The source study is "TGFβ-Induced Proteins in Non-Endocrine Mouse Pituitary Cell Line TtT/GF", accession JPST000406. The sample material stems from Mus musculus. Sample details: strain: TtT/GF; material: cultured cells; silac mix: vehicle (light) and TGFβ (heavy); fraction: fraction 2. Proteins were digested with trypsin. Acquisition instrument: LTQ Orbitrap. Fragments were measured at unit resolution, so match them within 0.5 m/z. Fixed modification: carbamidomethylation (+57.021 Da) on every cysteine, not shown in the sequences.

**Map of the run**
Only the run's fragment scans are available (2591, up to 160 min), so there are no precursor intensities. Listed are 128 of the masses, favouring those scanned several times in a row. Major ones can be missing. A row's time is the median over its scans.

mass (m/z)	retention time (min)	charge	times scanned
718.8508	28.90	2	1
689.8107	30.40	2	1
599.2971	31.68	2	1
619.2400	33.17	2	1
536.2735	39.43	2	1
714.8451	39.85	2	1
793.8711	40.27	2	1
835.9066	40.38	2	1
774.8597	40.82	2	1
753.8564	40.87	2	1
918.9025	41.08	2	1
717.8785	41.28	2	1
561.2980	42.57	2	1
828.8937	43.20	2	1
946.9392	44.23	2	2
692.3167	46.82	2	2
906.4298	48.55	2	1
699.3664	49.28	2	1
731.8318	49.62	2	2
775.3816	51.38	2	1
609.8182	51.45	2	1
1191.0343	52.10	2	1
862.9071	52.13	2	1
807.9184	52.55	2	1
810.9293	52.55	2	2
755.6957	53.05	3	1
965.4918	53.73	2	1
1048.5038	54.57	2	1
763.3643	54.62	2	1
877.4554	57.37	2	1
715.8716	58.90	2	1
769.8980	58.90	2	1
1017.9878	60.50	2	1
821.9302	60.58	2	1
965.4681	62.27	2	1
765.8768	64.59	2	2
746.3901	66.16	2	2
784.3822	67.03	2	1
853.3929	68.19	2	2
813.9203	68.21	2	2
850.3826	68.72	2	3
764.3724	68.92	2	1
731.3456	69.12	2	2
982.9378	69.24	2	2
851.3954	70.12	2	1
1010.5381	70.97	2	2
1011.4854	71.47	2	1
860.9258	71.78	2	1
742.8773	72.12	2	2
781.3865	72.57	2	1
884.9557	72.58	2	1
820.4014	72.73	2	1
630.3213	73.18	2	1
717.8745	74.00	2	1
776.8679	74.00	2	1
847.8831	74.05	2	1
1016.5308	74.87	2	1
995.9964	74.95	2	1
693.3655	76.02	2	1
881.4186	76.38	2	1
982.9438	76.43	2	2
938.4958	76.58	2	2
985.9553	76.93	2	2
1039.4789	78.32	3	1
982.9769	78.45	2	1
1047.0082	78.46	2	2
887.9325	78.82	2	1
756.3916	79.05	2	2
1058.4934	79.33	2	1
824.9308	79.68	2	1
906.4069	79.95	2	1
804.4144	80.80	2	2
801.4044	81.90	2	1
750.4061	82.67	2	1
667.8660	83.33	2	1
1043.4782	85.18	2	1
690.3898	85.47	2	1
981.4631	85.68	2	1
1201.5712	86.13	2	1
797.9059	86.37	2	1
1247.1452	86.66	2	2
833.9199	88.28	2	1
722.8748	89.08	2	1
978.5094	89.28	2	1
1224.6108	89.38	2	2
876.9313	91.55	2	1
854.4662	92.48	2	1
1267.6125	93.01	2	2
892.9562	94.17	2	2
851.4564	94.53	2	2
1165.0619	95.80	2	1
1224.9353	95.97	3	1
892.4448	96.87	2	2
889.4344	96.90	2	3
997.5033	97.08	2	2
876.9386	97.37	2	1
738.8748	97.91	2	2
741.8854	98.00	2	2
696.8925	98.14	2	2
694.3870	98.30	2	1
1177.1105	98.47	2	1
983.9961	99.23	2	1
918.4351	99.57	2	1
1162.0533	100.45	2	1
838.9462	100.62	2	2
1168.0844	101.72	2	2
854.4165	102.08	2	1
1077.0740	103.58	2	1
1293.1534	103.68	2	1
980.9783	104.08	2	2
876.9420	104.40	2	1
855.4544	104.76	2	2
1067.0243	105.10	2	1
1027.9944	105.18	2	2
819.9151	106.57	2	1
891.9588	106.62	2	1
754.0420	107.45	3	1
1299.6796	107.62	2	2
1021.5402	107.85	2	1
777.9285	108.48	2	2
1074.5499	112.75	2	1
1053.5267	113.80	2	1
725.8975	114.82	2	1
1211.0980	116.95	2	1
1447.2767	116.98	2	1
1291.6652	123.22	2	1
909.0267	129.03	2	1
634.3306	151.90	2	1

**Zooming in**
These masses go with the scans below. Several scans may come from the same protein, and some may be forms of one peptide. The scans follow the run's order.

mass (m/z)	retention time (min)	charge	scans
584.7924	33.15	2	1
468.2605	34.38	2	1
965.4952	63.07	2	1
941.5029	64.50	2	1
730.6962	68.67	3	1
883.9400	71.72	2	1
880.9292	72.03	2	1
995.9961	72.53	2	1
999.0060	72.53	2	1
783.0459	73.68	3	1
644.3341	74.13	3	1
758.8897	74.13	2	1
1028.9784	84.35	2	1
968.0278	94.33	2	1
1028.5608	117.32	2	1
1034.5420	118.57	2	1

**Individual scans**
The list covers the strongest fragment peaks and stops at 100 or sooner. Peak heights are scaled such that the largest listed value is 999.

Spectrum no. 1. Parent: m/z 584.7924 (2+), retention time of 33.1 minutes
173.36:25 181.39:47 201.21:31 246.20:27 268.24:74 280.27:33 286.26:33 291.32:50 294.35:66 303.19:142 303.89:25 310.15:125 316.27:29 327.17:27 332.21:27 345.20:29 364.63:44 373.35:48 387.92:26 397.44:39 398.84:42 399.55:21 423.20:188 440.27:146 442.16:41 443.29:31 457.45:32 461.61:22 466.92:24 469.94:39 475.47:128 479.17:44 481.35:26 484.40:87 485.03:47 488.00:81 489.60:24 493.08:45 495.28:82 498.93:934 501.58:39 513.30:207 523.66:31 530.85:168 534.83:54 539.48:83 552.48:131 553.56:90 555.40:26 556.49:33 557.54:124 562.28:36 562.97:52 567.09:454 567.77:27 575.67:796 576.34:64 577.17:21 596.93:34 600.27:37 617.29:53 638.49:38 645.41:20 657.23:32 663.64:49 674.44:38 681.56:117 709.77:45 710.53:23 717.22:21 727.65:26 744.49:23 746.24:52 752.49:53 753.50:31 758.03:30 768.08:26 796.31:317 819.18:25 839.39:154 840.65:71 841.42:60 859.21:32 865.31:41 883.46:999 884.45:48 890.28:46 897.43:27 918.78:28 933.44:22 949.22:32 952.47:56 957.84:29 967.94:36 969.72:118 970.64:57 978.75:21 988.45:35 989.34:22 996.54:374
Annotated peaks: y2 +ER[Label:13C(6)] = 310.15, y3 +I = 423.20, y4 +E = 552.48, y5 +E = 681.56, y6 +D = 796.31, y7 +S = 883.46, y8 +I = 996.54, y8²⁺ = 498.93, b3 +ATI = 286.26, b4 +S = 373.35, b5 +D = 488.00, b6 +E = 617.29, b7 +E = 746.24, b9 +IE = 988.45, b3-H2O = 268.24, a4 = 345.20, p-H2O²⁺ = 575.67, y7 13C = 884.45, b9 13C = 989.34
Rank 1: ATISDEEIER[Label:13C(6)] 99%

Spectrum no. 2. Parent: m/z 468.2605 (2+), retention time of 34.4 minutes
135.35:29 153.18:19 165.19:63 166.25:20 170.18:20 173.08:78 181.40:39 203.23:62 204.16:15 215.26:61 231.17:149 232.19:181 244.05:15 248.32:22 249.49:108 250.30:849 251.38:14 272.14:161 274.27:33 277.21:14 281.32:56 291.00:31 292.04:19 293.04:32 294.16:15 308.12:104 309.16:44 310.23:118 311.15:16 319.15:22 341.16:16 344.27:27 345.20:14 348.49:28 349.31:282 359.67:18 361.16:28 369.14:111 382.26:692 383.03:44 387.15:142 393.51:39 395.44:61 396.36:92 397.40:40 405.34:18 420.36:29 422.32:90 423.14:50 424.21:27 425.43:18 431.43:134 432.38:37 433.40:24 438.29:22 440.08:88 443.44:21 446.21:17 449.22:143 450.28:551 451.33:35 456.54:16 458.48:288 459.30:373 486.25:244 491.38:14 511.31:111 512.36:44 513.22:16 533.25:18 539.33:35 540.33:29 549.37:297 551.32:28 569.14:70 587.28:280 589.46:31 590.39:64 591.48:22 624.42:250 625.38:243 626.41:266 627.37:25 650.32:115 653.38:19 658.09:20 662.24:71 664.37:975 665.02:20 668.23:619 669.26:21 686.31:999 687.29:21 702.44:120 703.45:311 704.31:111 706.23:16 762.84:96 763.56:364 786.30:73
Annotated peaks: y1 +K[Label:13C(6)] = 153.18, y2 +P = 250.30, y3 +V = 349.31, y4 +T = 450.28, y5 +V = 549.37, y6 +D = 664.37, y7 +V = 763.56, y7²⁺ = 382.26, b2 +GD = 173.08, b3 +V = 272.14, b4 +D = 387.15, b5 +V = 486.25, b6 +T = 587.28, b7 +V = 686.31, y2-H2O = 232.19, b4-H2O = 369.14, p-H2O²⁺ = 459.30, y4 13C = 451.33, b7 13C = 687.29
Rank 1: GDVDVTVPK[Label:13C(6)] 99%

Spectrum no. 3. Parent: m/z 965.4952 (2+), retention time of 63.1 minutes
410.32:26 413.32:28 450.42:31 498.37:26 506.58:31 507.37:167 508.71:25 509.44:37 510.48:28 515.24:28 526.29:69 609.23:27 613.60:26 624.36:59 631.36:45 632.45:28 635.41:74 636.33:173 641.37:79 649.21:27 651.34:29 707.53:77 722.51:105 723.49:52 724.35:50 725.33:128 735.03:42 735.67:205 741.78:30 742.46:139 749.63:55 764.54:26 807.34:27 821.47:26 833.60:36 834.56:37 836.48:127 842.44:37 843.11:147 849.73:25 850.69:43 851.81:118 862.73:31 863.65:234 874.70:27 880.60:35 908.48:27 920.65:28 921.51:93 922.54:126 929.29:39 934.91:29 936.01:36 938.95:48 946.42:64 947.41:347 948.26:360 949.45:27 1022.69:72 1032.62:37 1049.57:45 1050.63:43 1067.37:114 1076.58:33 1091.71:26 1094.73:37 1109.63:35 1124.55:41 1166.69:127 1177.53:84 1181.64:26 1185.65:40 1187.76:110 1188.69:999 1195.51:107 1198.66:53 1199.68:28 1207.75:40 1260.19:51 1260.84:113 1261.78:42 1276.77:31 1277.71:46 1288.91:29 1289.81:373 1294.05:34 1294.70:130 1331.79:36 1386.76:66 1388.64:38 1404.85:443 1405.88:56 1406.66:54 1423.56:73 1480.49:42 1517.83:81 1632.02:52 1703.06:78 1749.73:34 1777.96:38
Annotated peaks: y4 = 450.42, y5 +G = 507.37, y6 +E = 636.33, y8 +NI = 863.65, y10 +DI = 1091.71, y11 +P = 1188.69, y12 +T = 1289.81, y13 +D = 1404.85, y14 +L = 1517.83, y15 +N = 1632.02, y16 +A = 1703.06, y16²⁺ = 851.81, b4 = 413.32, b5 +L = 526.29, b6 +D = 641.37, b7 +T = 742.46, b11 = 1181.64, b12 +I = 1294.70, b17 = 1777.96, y13-H2O = 1386.76, y16-H2O²⁺ = 843.11, b5-NH3 = 509.44, b6-NH3 = 624.36, b7-NH3 = 725.33, b8-H2O = 821.47, b10-H2O = 1049.57, b12-H2O = 1276.77, b12-NH3 = 1277.71, a5 = 498.37
Rank 1: VQANLDTPDINIEGPEAK[Label:13C(6)] 99%

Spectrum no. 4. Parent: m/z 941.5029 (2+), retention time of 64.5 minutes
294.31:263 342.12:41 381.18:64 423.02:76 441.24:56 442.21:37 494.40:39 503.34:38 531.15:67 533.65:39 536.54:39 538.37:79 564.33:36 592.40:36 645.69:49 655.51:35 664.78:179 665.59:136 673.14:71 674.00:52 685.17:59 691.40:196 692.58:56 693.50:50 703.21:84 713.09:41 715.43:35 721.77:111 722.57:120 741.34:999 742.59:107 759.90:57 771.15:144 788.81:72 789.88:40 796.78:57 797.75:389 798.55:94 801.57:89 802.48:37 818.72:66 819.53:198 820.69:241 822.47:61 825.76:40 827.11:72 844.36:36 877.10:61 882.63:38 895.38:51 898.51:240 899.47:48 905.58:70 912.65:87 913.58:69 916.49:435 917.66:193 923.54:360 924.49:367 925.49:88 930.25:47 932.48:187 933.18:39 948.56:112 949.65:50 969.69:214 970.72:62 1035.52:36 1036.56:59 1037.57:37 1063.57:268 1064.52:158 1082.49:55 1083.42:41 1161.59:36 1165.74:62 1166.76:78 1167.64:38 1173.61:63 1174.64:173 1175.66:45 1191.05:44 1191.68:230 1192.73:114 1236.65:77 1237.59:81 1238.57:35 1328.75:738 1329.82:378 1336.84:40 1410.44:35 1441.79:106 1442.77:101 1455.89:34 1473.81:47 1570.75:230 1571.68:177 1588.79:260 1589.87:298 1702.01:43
Annotated peaks: y2 +IR[Label:13C(6)] = 294.31, y4 +ED = 538.37, y6 +AL = 722.57, y8 +PE = 948.56, y9 +D = 1063.57, y10 +Q = 1191.68, y11 +H = 1328.75, y12 +I = 1441.79, y12²⁺ = 721.77, y13²⁺ +V = 771.15, y14²⁺ +V = 820.69, y15²⁺ +I = 877.10, b3 +EIV = 342.12, b4 +V = 441.24, b6 +IH = 691.40, b7 +Q = 819.53, b13 = 1473.81, b14 +D = 1588.79, b15 +I = 1702.01, y10-H2O = 1173.61, y10-NH3 = 1174.64, b5-H2O = 536.54, b7-H2O = 801.57, b8-H2O = 916.49, b13-H2O = 1455.89, b14-H2O = 1570.75, p-H2O²⁺ = 932.48, b6 13C = 692.58, b8-H2O 13C = 917.66, y8 13C = 949.65, y9 13C = 1064.52, y10-NH3 13C = 1175.66, y10 13C = 1192.73, y11 13C = 1329.82, y12 13C = 1442.77, b14-H2O 13C = 1571.68, b14 13C = 1589.87
Rank 1: EIVVIHQDPEALEDIR[Label:13C(6)] 99%

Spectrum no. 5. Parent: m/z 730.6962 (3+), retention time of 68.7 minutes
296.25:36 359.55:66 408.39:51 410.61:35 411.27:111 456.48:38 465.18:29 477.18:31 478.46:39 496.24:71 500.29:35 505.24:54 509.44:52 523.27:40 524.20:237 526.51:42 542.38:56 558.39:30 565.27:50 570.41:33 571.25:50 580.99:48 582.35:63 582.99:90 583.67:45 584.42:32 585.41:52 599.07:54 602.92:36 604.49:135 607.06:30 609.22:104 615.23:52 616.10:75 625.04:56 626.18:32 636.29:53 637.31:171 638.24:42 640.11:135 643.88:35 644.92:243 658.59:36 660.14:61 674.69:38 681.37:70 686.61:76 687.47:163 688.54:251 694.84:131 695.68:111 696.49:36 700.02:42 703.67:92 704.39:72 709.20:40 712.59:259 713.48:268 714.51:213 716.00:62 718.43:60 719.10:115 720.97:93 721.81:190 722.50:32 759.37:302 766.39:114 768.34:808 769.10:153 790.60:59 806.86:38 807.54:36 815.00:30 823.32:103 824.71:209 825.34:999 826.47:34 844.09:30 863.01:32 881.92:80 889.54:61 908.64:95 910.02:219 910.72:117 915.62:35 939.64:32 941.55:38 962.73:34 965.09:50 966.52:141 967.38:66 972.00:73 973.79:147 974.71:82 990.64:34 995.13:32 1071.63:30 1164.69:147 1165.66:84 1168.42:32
Annotated peaks: y6 = 718.43, y10²⁺ = 604.49, y11²⁺ +A = 640.11, y12²⁺ +Q = 703.67, y13²⁺ +E = 768.34, y14²⁺ +I = 825.34, y15²⁺ +L = 881.92, y16²⁺ +G = 910.02, y17²⁺ +L = 966.52, y17³⁺ = 644.92, b5 = 542.38, b12²⁺ = 688.54, y12-H2O²⁺ = 694.84, y13-H2O²⁺ = 759.37, b4-H2O = 411.27, b5-H2O = 524.20, b6-H2O = 637.31, b7-H2O = 766.39, b6-H2O 13C = 638.24
Rank 1: EELGLIEQAYDNPHEALSR[Label:13C(6)] 99%

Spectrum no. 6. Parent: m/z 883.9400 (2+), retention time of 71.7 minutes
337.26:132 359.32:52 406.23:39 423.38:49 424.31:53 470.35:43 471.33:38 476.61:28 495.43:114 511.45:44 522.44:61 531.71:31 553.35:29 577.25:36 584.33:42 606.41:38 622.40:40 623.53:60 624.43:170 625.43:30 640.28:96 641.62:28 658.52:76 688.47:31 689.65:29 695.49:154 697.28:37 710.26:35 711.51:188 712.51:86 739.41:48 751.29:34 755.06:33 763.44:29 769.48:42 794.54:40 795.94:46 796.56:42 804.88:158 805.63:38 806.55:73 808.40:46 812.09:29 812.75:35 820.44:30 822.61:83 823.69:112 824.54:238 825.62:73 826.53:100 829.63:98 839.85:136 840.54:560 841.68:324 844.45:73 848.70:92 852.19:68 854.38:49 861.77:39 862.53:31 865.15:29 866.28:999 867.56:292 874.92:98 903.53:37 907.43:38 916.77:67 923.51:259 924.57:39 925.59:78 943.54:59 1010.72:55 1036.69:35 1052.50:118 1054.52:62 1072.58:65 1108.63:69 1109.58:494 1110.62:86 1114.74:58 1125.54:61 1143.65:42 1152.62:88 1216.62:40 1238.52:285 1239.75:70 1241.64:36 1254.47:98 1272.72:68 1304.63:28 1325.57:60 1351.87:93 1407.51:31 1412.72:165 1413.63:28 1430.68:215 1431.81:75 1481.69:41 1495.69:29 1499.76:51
Annotated peaks: y3 +SPK[Label:13C(6)] = 337.26, y4 +S = 424.31, y5 +A = 495.43, y6 +E = 624.43, y7 +A = 695.49, y8 +E = 824.54, y9 +V = 923.51, y10 +E = 1052.50, y11 +G = 1109.58, y12 +E = 1238.52, y13 +L = 1351.87, y15 +GS = 1495.69, y16²⁺ +L = 804.88, y17²⁺ +S = 848.70, b7 = 658.52, b9 +GE = 844.45, b10 +V = 943.54, b11 +E = 1072.58, b12 +A = 1143.65, b13 +E = 1272.72, b15 +AS = 1430.68, y4-H2O = 406.23, y6-H2O = 606.41, b6-H2O = 511.45, b7-H2O = 640.28, b8-H2O = 697.28, b9-H2O = 826.53, b10-H2O = 925.59, b11-H2O = 1054.52, b12-H2O = 1125.54, b13-H2O = 1254.47, b14-H2O = 1325.57, b15-H2O = 1412.72, b16-H2O = 1499.76, p-H2O²⁺ = 874.92, y6 13C = 625.43, y8 13C = 825.62, y9 13C = 924.57, y11 13C = 1110.62, b15-H2O 13C = 1413.63, b15 13C = 1431.81
Rank 1: ASLGSLEGEVEAEASSPK[Label:13C(6)] 99%

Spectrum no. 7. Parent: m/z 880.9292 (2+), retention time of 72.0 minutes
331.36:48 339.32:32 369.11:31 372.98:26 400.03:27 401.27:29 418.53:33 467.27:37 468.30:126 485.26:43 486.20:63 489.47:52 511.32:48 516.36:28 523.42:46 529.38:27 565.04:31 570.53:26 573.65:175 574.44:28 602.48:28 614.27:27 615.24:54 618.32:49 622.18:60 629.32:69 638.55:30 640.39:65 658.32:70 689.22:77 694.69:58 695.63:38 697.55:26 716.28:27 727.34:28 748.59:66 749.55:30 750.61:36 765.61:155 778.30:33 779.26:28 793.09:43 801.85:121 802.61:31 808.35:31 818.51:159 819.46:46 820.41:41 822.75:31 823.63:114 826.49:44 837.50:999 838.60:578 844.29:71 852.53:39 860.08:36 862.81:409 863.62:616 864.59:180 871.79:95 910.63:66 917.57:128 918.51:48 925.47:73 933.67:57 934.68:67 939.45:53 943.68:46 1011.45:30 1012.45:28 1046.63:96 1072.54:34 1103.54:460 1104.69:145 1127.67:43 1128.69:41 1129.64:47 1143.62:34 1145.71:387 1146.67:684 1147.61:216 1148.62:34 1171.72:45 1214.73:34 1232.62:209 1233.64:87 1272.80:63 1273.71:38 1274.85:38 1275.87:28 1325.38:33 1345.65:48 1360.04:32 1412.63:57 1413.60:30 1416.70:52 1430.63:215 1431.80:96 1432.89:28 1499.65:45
Relative to scan 6, the neutral mass is about 6.02 Da lighter. Recurring here: scan 6's b7, b11, b12 and b15. Moved by the same mass: scan 6's y3 to 331.36, y5 to 489.47, y6 to 618.32, y8 to 818.51, y9 to 917.57.
Annotated peaks: y3 +SPK = 331.36, y5 +AS = 489.47, y6 +E = 618.32, y8 +EA = 818.51, y9 +V = 917.57, y10 +E = 1046.63, y11 +G = 1103.54, y12 +E = 1232.62, y13 +L = 1345.65, y16²⁺ +LGS = 801.85, b6 = 529.38, b7 +E = 658.32, b11 = 1072.54, b12 +A = 1143.62, b15 +EAS = 1430.63, y4-NH3 = 401.27, b6-H2O = 511.32, b7-H2O = 640.39, b8-H2O = 697.55, b9-H2O = 826.49, b10-H2O = 925.47, b15-H2O = 1412.63, b16-H2O = 1499.65, p-H2O²⁺ = 871.79, y8 13C = 819.46, y9 13C = 918.51, y11 13C = 1104.69, y12 13C = 1233.64, b15-H2O 13C = 1413.60, b15 13C = 1431.80
Rank 1: ASLGSLEGEVEAEASSPK 99%

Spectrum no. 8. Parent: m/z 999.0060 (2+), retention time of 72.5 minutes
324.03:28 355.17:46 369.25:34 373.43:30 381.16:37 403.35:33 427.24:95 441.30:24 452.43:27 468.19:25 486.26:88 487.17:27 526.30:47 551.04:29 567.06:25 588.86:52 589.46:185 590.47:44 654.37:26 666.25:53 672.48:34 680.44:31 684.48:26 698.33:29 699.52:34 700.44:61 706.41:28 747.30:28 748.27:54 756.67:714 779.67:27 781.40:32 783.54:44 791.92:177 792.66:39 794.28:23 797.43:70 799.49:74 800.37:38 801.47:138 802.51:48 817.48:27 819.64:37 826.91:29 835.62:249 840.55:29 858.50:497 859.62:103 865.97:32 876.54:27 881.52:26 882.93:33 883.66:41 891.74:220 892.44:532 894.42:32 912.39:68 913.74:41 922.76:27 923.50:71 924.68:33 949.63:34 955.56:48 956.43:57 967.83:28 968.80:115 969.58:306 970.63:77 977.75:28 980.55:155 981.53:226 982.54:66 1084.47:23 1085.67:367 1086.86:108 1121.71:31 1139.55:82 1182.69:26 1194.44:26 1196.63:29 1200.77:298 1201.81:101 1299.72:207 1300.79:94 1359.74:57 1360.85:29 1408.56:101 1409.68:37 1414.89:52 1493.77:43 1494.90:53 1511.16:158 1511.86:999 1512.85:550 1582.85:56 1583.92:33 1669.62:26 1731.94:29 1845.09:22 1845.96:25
Annotated peaks: y3 +HLK[Label:13C(6)] = 403.35, y4 +W = 589.46, y6 +PD = 801.47, y7 +G = 858.50, y9 +VQ = 1085.67, y10 +D = 1200.77, y11 +V = 1299.72, y12 +D = 1414.89, y13 +P = 1511.86, y13²⁺ = 756.67, y14 +A = 1582.85, y14²⁺ = 791.92, y15²⁺ +S = 835.62, y16²⁺ +I = 892.44, y17²⁺ +D = 949.63, b5 = 486.26, b7 +PD = 698.33, b8 +V = 797.43, b9 +D = 912.39, b11 +VQ = 1139.55, b12 +G = 1196.63, b14 +PD = 1408.56, b16 +WH = 1731.94, b17 +L = 1845.09, y7-H2O = 840.55, y8-NH3 = 969.58, y10-H2O = 1182.69, y13-H2O = 1493.77, b5-H2O = 468.19, b7-H2O = 680.44, b9-H2O = 894.42, b11-H2O = 1121.71, b5 13C = 487.17, y4 13C = 590.47, y6 13C = 802.51, y7 13C = 859.62, y8-NH3 13C = 970.63, y9 13C = 1086.86, y10 13C = 1201.81, y11 13C = 1300.79, b14 13C = 1409.68, y13 13C = 1512.85, y14 13C = 1583.92, b17 13C = 1845.96
Rank 1: VDISAPDVDVQGPDWHLK[Label:13C(6)] 99%

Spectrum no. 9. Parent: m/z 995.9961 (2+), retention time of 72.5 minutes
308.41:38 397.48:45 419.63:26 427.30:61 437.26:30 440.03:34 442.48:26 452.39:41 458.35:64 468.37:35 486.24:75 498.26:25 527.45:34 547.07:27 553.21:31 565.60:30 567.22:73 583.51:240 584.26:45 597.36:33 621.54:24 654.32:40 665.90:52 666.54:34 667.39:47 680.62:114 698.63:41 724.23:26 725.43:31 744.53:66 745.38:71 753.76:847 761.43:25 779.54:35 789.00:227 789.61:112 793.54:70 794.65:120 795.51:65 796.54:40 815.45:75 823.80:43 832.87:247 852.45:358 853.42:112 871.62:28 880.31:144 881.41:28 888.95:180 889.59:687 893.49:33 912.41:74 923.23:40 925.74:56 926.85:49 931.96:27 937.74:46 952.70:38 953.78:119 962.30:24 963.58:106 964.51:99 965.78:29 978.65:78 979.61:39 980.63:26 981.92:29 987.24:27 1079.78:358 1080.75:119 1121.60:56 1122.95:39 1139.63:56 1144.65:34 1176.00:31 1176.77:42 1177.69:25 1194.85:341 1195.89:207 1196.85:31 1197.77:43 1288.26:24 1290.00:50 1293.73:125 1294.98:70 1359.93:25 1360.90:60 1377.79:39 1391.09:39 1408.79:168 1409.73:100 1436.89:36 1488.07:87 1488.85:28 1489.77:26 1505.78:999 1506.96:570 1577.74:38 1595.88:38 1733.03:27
Relative to scan 8, this peptide measures about 6.02 Da lighter. Recurring here: scan 8's b5, b9 and b11. Shifted by that mass, divided by the ion's charge: scan 8's y7 to 852.45, y9 to 1079.78, y10 to 1194.85, y13 to 1505.78, y13²⁺ to 753.76.
Annotated peaks: y7 = 852.45, y9 +VQ = 1079.78, y10 +D = 1194.85, y13 +PDV = 1505.78, y13²⁺ = 753.76, y14²⁺ +A = 789.00, y15²⁺ +S = 832.87, y16²⁺ +I = 888.95, b5 = 486.24, b9 = 912.41, b11 +VQ = 1139.63, y8-NH3 = 963.58, y10-H2O = 1176.77, y16-H2O²⁺ = 880.31, b5-H2O = 468.37, b8-H2O = 779.54, b11-H2O = 1121.60, b15-NH3 = 1577.74, a5 = 458.35, y4 or b6 = 583.51, b7-H2O or y5-H2O = 680.62, y11 or b13 = 1293.73, y12 or b14 = 1408.79, y7 13C = 853.42, y9 13C = 1080.75, y10 13C = 1195.89, y13 13C = 1506.96
Rank 1: VDISAPDVDVQGPDWHLK 99%

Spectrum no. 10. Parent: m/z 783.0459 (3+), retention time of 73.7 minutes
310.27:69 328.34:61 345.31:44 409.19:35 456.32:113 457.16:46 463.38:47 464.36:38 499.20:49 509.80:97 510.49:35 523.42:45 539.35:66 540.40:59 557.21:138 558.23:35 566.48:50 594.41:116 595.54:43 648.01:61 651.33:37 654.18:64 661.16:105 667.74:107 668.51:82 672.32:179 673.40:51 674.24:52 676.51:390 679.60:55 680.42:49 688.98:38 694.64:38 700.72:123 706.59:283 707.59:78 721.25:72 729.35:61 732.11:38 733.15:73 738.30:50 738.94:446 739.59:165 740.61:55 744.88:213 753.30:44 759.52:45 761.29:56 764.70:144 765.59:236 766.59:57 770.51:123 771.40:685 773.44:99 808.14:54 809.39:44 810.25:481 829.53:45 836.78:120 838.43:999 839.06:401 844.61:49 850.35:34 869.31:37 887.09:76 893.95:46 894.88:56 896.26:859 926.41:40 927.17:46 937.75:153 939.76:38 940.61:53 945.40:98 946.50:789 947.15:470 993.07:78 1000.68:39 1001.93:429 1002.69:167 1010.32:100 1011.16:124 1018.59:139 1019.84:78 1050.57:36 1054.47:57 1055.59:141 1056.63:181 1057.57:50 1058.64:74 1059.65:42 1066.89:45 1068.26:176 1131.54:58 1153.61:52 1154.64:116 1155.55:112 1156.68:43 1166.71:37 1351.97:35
Annotated peaks: y3 +VER[Label:13C(6)] = 409.19, y4 +N = 523.42, y5 +A = 594.41, y7 +HI = 844.61, y9 +SS = 1018.59, y9²⁺ = 509.80, y10 +L = 1131.54, y11²⁺ +Y = 648.01, y12²⁺ +G = 676.51, y13²⁺ +L = 733.15, y15²⁺ +PG = 810.25, y16²⁺ +G = 838.43, y17²⁺ +D = 896.26, y18²⁺ +T = 946.50, y20²⁺ +DQ = 1068.26, y21³⁺ +P = 744.88, b4 = 456.32, b5 +T = 557.21, b6 +D = 672.32, b7 +G = 729.35, y18-H2O²⁺ = 937.75, b4 13C = 457.16, b5 13C = 558.23, y5 13C = 595.54, b6 13C = 673.40
Rank 1: DPDQTDGPGLGYLSSHIANVER[Label:13C(6)] 99%

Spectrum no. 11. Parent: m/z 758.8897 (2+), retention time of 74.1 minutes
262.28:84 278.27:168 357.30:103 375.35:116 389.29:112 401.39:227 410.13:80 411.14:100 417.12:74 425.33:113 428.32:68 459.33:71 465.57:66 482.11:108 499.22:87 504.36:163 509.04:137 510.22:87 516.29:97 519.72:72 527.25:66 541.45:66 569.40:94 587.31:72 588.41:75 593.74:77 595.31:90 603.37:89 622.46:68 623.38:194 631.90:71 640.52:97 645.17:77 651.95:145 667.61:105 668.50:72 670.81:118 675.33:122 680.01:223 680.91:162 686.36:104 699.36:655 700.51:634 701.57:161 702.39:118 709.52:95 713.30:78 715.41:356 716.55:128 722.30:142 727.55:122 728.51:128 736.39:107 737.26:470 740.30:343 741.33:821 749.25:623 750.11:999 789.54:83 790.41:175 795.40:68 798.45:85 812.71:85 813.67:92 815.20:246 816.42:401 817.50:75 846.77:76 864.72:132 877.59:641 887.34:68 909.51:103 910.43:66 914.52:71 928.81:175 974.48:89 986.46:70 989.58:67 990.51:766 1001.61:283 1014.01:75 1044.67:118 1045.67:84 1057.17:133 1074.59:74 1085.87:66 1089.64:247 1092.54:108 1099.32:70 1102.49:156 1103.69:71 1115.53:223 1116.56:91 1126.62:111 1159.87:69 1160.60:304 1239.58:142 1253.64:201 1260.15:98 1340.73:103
Annotated peaks: y2 +PR[Label:13C(6)] = 278.27, y3 +F = 425.33, y4 +Y = 588.41, y5 +S = 675.33, y6 +D = 790.41, y7 +S = 877.59, y8 +I = 990.51, y9 +V = 1089.64, y10 +A = 1160.60, b3 +QDI = 357.30, b4 +A = 428.32, b5 +V = 527.25, b6 +I = 640.52, b7 +S = 727.55, b10 +DSY = 1092.54, b11 +F = 1239.58, b4-H2O = 410.13, b4-NH3 = 411.14, b6-H2O = 622.46, b6-NH3 = 623.38, b7-H2O = 709.52, b10-H2O = 1074.59, p-H2O²⁺ = 750.11
Rank 1: QDIAVISDSYFPR[Label:13C(6)] 99%

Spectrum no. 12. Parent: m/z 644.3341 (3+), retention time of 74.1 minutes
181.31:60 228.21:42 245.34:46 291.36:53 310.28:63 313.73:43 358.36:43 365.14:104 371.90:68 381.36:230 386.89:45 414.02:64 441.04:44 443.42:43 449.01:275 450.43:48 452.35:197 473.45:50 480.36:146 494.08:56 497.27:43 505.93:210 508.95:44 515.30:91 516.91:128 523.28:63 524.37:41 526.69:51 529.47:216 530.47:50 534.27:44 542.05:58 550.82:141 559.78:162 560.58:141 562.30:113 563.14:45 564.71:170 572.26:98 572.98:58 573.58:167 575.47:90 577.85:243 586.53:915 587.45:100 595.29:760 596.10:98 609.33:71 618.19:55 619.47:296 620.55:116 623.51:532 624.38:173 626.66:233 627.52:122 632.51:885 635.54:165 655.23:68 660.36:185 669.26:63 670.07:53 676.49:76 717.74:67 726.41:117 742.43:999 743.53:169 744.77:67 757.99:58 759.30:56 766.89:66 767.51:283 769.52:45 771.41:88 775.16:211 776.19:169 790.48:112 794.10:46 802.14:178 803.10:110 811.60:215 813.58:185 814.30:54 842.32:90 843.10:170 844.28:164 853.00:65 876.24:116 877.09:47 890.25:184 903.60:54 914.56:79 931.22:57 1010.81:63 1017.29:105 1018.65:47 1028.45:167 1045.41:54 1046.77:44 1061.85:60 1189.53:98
Annotated peaks: y1 +R[Label:13C(6)] = 181.31, y2 +E = 310.28, y3 +A = 381.36, y4 +V = 480.36, y5 +D = 595.29, y6 +F = 742.43, y7 +A = 813.58, y8 +T = 914.56, y9 +N = 1028.45, b3 +K[Label:13C(6)]DD = 365.14, b5 +PL = 575.47, b6 +T = 676.49, b7 +N = 790.48, b8 +L = 903.60, b8²⁺ = 452.35, b10²⁺ +NT = 559.78, b11 +A = 1189.53, b15²⁺ = 811.60, b16²⁺ +E = 876.24, y14-H2O²⁺ = 775.16, b10-H2O²⁺ = 550.82, b11-H2O²⁺ = 586.53, y5 13C = 596.10, y6 13C = 743.53
Rank 1: K[Label:13C(6)]DDPLTNLNTAFDVAER[Label:13C(6)] 99%

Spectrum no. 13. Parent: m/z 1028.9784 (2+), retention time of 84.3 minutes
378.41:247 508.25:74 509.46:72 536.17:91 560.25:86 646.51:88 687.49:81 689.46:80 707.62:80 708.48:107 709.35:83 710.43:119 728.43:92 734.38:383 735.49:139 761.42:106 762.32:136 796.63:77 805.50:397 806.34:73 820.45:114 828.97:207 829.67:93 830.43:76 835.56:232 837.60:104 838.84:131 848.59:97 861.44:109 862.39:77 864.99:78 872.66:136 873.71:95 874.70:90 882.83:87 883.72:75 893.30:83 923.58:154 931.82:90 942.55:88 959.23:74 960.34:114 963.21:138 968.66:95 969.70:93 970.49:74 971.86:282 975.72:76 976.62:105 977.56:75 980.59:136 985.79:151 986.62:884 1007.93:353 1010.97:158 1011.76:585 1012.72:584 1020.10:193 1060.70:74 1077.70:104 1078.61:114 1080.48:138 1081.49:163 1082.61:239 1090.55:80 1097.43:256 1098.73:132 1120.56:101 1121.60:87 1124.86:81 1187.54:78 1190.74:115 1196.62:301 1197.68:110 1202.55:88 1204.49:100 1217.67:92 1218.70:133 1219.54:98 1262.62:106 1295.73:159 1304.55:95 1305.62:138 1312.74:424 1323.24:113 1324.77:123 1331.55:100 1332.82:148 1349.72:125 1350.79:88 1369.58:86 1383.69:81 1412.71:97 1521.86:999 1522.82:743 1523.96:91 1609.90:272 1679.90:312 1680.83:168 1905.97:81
Annotated peaks: y3 +PQK[Label:13C(6)] = 378.41, y6 +GCI = 708.48, y7 +E = 837.60, y8 +M = 968.66, y9 +E = 1097.43, y10 +V = 1196.62, y11 +V = 1295.73, y13 +PE = 1521.86, y13²⁺ = 761.42, b4 = 536.17, b6 +PE = 762.32, b7 +V = 861.44, b8 +V = 960.34, b11 +EME = 1349.72, b14 +GCI = 1679.90, y7-NH3 = 820.45, b8-H2O = 942.55, b10-H2O = 1202.55, b11-H2O = 1331.55, a4 = 508.25, a6 = 734.38, p-H2O²⁺ = 1020.10, b7 13C = 862.39, y10 13C = 1197.68, b11 13C = 1350.79, y13 13C = 1522.82, b14 13C = 1680.83
Rank 1: YEGWPEVVEMEGCIPQK[Label:13C(6)] 99%

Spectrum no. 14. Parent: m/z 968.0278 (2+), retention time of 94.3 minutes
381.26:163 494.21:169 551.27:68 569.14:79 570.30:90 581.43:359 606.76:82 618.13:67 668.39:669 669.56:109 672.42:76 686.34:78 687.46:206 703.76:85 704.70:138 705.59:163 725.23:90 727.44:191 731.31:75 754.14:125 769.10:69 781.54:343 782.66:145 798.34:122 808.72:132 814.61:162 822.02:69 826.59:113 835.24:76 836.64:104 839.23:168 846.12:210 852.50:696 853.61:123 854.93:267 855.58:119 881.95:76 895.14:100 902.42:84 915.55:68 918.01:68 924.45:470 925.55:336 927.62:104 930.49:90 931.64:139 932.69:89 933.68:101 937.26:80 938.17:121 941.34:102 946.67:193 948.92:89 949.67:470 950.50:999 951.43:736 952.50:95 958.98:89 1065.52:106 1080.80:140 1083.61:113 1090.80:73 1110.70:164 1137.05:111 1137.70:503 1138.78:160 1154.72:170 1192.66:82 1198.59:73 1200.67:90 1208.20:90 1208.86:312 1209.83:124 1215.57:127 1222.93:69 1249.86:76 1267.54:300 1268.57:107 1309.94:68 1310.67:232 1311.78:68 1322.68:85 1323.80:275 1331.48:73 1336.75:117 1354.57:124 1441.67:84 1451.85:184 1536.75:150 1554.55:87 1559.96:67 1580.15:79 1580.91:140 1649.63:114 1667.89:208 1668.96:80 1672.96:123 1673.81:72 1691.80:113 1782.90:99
Annotated peaks: y3 +ISR[Label:13C(6)] = 381.26, y4 +I = 494.21, y5 +S = 581.43, y6 +S = 668.39, y7 +L = 781.54, y8 +A = 852.50, y10 +LD = 1080.80, y11 +G = 1137.70, y12 +A = 1208.86, y13 +D = 1323.80, y14 +Q = 1451.85, y15 +E = 1580.91, b6 = 727.44, b7 +A = 798.34, b8 +G = 855.58, b10 +LD = 1083.61, b11 +A = 1154.72, b12 +L = 1267.54, b13 +S = 1354.57, b14 +S = 1441.67, b16 +II = 1667.89, y16-NH3 = 1691.80, b10-H2O = 1065.52, b12-H2O = 1249.86, b13-H2O = 1336.75, b15-H2O = 1536.75, b9-H2O or y9-NH3 = 950.50, p-H2O²⁺ = 958.98, y6 13C = 669.56, y7 13C = 782.66, y8 13C = 853.61, y11 13C = 1138.78, y12 13C = 1209.83, b12 13C = 1268.57, b16 13C = 1668.96
Rank 1: IIQEQDAGLDALSSIISR[Label:13C(6)] 99%

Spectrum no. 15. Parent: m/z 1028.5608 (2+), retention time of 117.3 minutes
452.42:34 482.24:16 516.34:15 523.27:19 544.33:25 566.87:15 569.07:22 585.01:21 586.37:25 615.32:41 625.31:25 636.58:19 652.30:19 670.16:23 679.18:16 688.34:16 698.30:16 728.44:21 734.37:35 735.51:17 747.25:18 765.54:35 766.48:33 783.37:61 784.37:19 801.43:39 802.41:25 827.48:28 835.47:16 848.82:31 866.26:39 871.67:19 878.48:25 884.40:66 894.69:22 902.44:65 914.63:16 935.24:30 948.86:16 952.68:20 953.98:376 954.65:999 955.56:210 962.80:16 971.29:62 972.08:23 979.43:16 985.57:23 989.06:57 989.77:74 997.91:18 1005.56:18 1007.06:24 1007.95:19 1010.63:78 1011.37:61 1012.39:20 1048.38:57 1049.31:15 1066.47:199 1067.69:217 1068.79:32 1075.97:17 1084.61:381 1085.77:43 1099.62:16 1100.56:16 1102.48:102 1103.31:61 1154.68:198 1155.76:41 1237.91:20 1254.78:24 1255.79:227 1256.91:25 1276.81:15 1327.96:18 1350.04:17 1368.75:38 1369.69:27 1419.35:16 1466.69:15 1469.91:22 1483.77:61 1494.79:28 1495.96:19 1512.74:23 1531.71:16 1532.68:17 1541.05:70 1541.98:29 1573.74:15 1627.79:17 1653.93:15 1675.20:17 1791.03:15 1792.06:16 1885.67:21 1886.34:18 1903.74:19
Annotated peaks: y4 = 544.33, y5 +A = 615.32, y6 +L = 728.44, y8 +PE = 954.65, y9 +I = 1067.69, y10 +S = 1154.68, y11 +T = 1255.79, y12 +I = 1368.75, y13 +D = 1483.77, y14 +G = 1541.05, y15²⁺ +L = 827.48, b8 = 801.43, b9 +T = 902.44, b11 +SI = 1102.48, b15 = 1512.74, b8-H2O = 783.37, b11-H2O = 1084.61, b15-H2O = 1494.79, b8-H2O 13C = 784.37, b8 13C = 802.41, y8 13C = 955.56, y9 13C = 1068.79, b11-H2O 13C = 1085.77, b11 13C = 1103.31, y10 13C = 1155.76, y11 13C = 1256.91, y12 13C = 1369.69, b15-H2O 13C = 1495.96, y14 13C = 1541.98
Rank 1: TSTILGDITSIPELADYIK[Label:13C(6)] 99%

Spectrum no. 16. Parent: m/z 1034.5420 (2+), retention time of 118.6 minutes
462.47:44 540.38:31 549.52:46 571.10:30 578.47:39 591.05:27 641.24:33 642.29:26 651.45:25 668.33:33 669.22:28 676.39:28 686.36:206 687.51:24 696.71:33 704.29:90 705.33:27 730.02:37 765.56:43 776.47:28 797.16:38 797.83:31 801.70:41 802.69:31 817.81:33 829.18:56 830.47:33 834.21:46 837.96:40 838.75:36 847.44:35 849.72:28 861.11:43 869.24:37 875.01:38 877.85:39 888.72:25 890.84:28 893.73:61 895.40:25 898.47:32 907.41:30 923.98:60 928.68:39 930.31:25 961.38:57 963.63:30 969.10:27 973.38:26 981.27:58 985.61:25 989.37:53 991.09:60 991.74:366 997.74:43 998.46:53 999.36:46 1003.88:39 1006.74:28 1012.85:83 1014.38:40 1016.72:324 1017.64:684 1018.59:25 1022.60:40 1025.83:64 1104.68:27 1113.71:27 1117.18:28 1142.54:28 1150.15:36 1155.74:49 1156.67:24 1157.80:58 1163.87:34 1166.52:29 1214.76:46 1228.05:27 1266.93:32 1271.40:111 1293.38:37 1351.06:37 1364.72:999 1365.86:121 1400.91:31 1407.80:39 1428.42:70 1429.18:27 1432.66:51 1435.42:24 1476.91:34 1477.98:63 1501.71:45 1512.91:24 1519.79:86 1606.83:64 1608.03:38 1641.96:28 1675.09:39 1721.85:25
Annotated peaks: y4 = 462.47, y5 +S = 549.52, y12 = 1364.72, y13 +I = 1477.98, b6 = 704.29, b8 +PE = 930.31, b11 +DLL = 1271.40, b13 +TF = 1519.79, b14 +S = 1606.83, b6-H2O = 686.36, b13-H2O = 1501.71, a6 = 676.39, b6-H2O 13C = 687.51, b6 13C = 705.33, y12 13C = 1365.86, b14 13C = 1608.03
Rank 1: MGESWIPEDLLTFSPVLK[Label:13C(6)] 99%

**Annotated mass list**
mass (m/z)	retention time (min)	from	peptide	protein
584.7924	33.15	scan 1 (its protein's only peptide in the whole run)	ATISDEEIER[Label:13C(6)]	Chmp2b (rests on one peptide)
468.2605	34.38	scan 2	GDVDVTVPK[Label:13C(6)]	Ahnak
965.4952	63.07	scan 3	VQANLDTPDINIEGPEAK[Label:13C(6)]	Ahnak
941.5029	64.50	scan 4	EIVVIHQDPEALEDIR[Label:13C(6)]	Iars1
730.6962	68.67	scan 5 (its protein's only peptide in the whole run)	EELGLIEQAYDNPHEALSR[Label:13C(6)]	Prpf8 (rests on one peptide)
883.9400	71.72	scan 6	ASLGSLEGEVEAEASSPK[Label:13C(6)]	Ahnak
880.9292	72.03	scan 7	ASLGSLEGEVEAEASSPK	Ahnak
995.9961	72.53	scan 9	VDISAPDVDVQGPDWHLK	Ahnak
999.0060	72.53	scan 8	VDISAPDVDVQGPDWHLK[Label:13C(6)]	Ahnak
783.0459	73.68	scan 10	DPDQTDGPGLGYLSSHIANVER[Label:13C(6)]	Gsn
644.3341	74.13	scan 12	K[Label:13C(6)]DDPLTNLNTAFDVAER[Label:13C(6)]	Actn1
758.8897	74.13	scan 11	QDIAVISDSYFPR[Label:13C(6)]	Lamc1
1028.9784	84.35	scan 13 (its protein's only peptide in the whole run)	YEGWPEVVEMEGCIPQK[Label:13C(6)]	Fam3c (rests on one peptide)
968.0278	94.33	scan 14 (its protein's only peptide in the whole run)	IIQEQDAGLDALSSIISR[Label:13C(6)]	Stx8 (rests on one peptide)
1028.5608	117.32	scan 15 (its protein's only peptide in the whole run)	TSTILGDITSIPELADYIK[Label:13C(6)]	Fermt2 (rests on one peptide)
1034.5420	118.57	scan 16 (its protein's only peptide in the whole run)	MGESWIPEDLLTFSPVLK[Label:13C(6)]	Cox15 (rests on one peptide)

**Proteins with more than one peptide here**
- Scans 2, 3, 6, 7, 8 and 9: 4 peptides of AHNAK nucleoprotein (Ahnak, E9Q616). These scans cover residues 1235-1252, 2117-2125, 4944-4961 and 5521-5538 of its 5656 residues.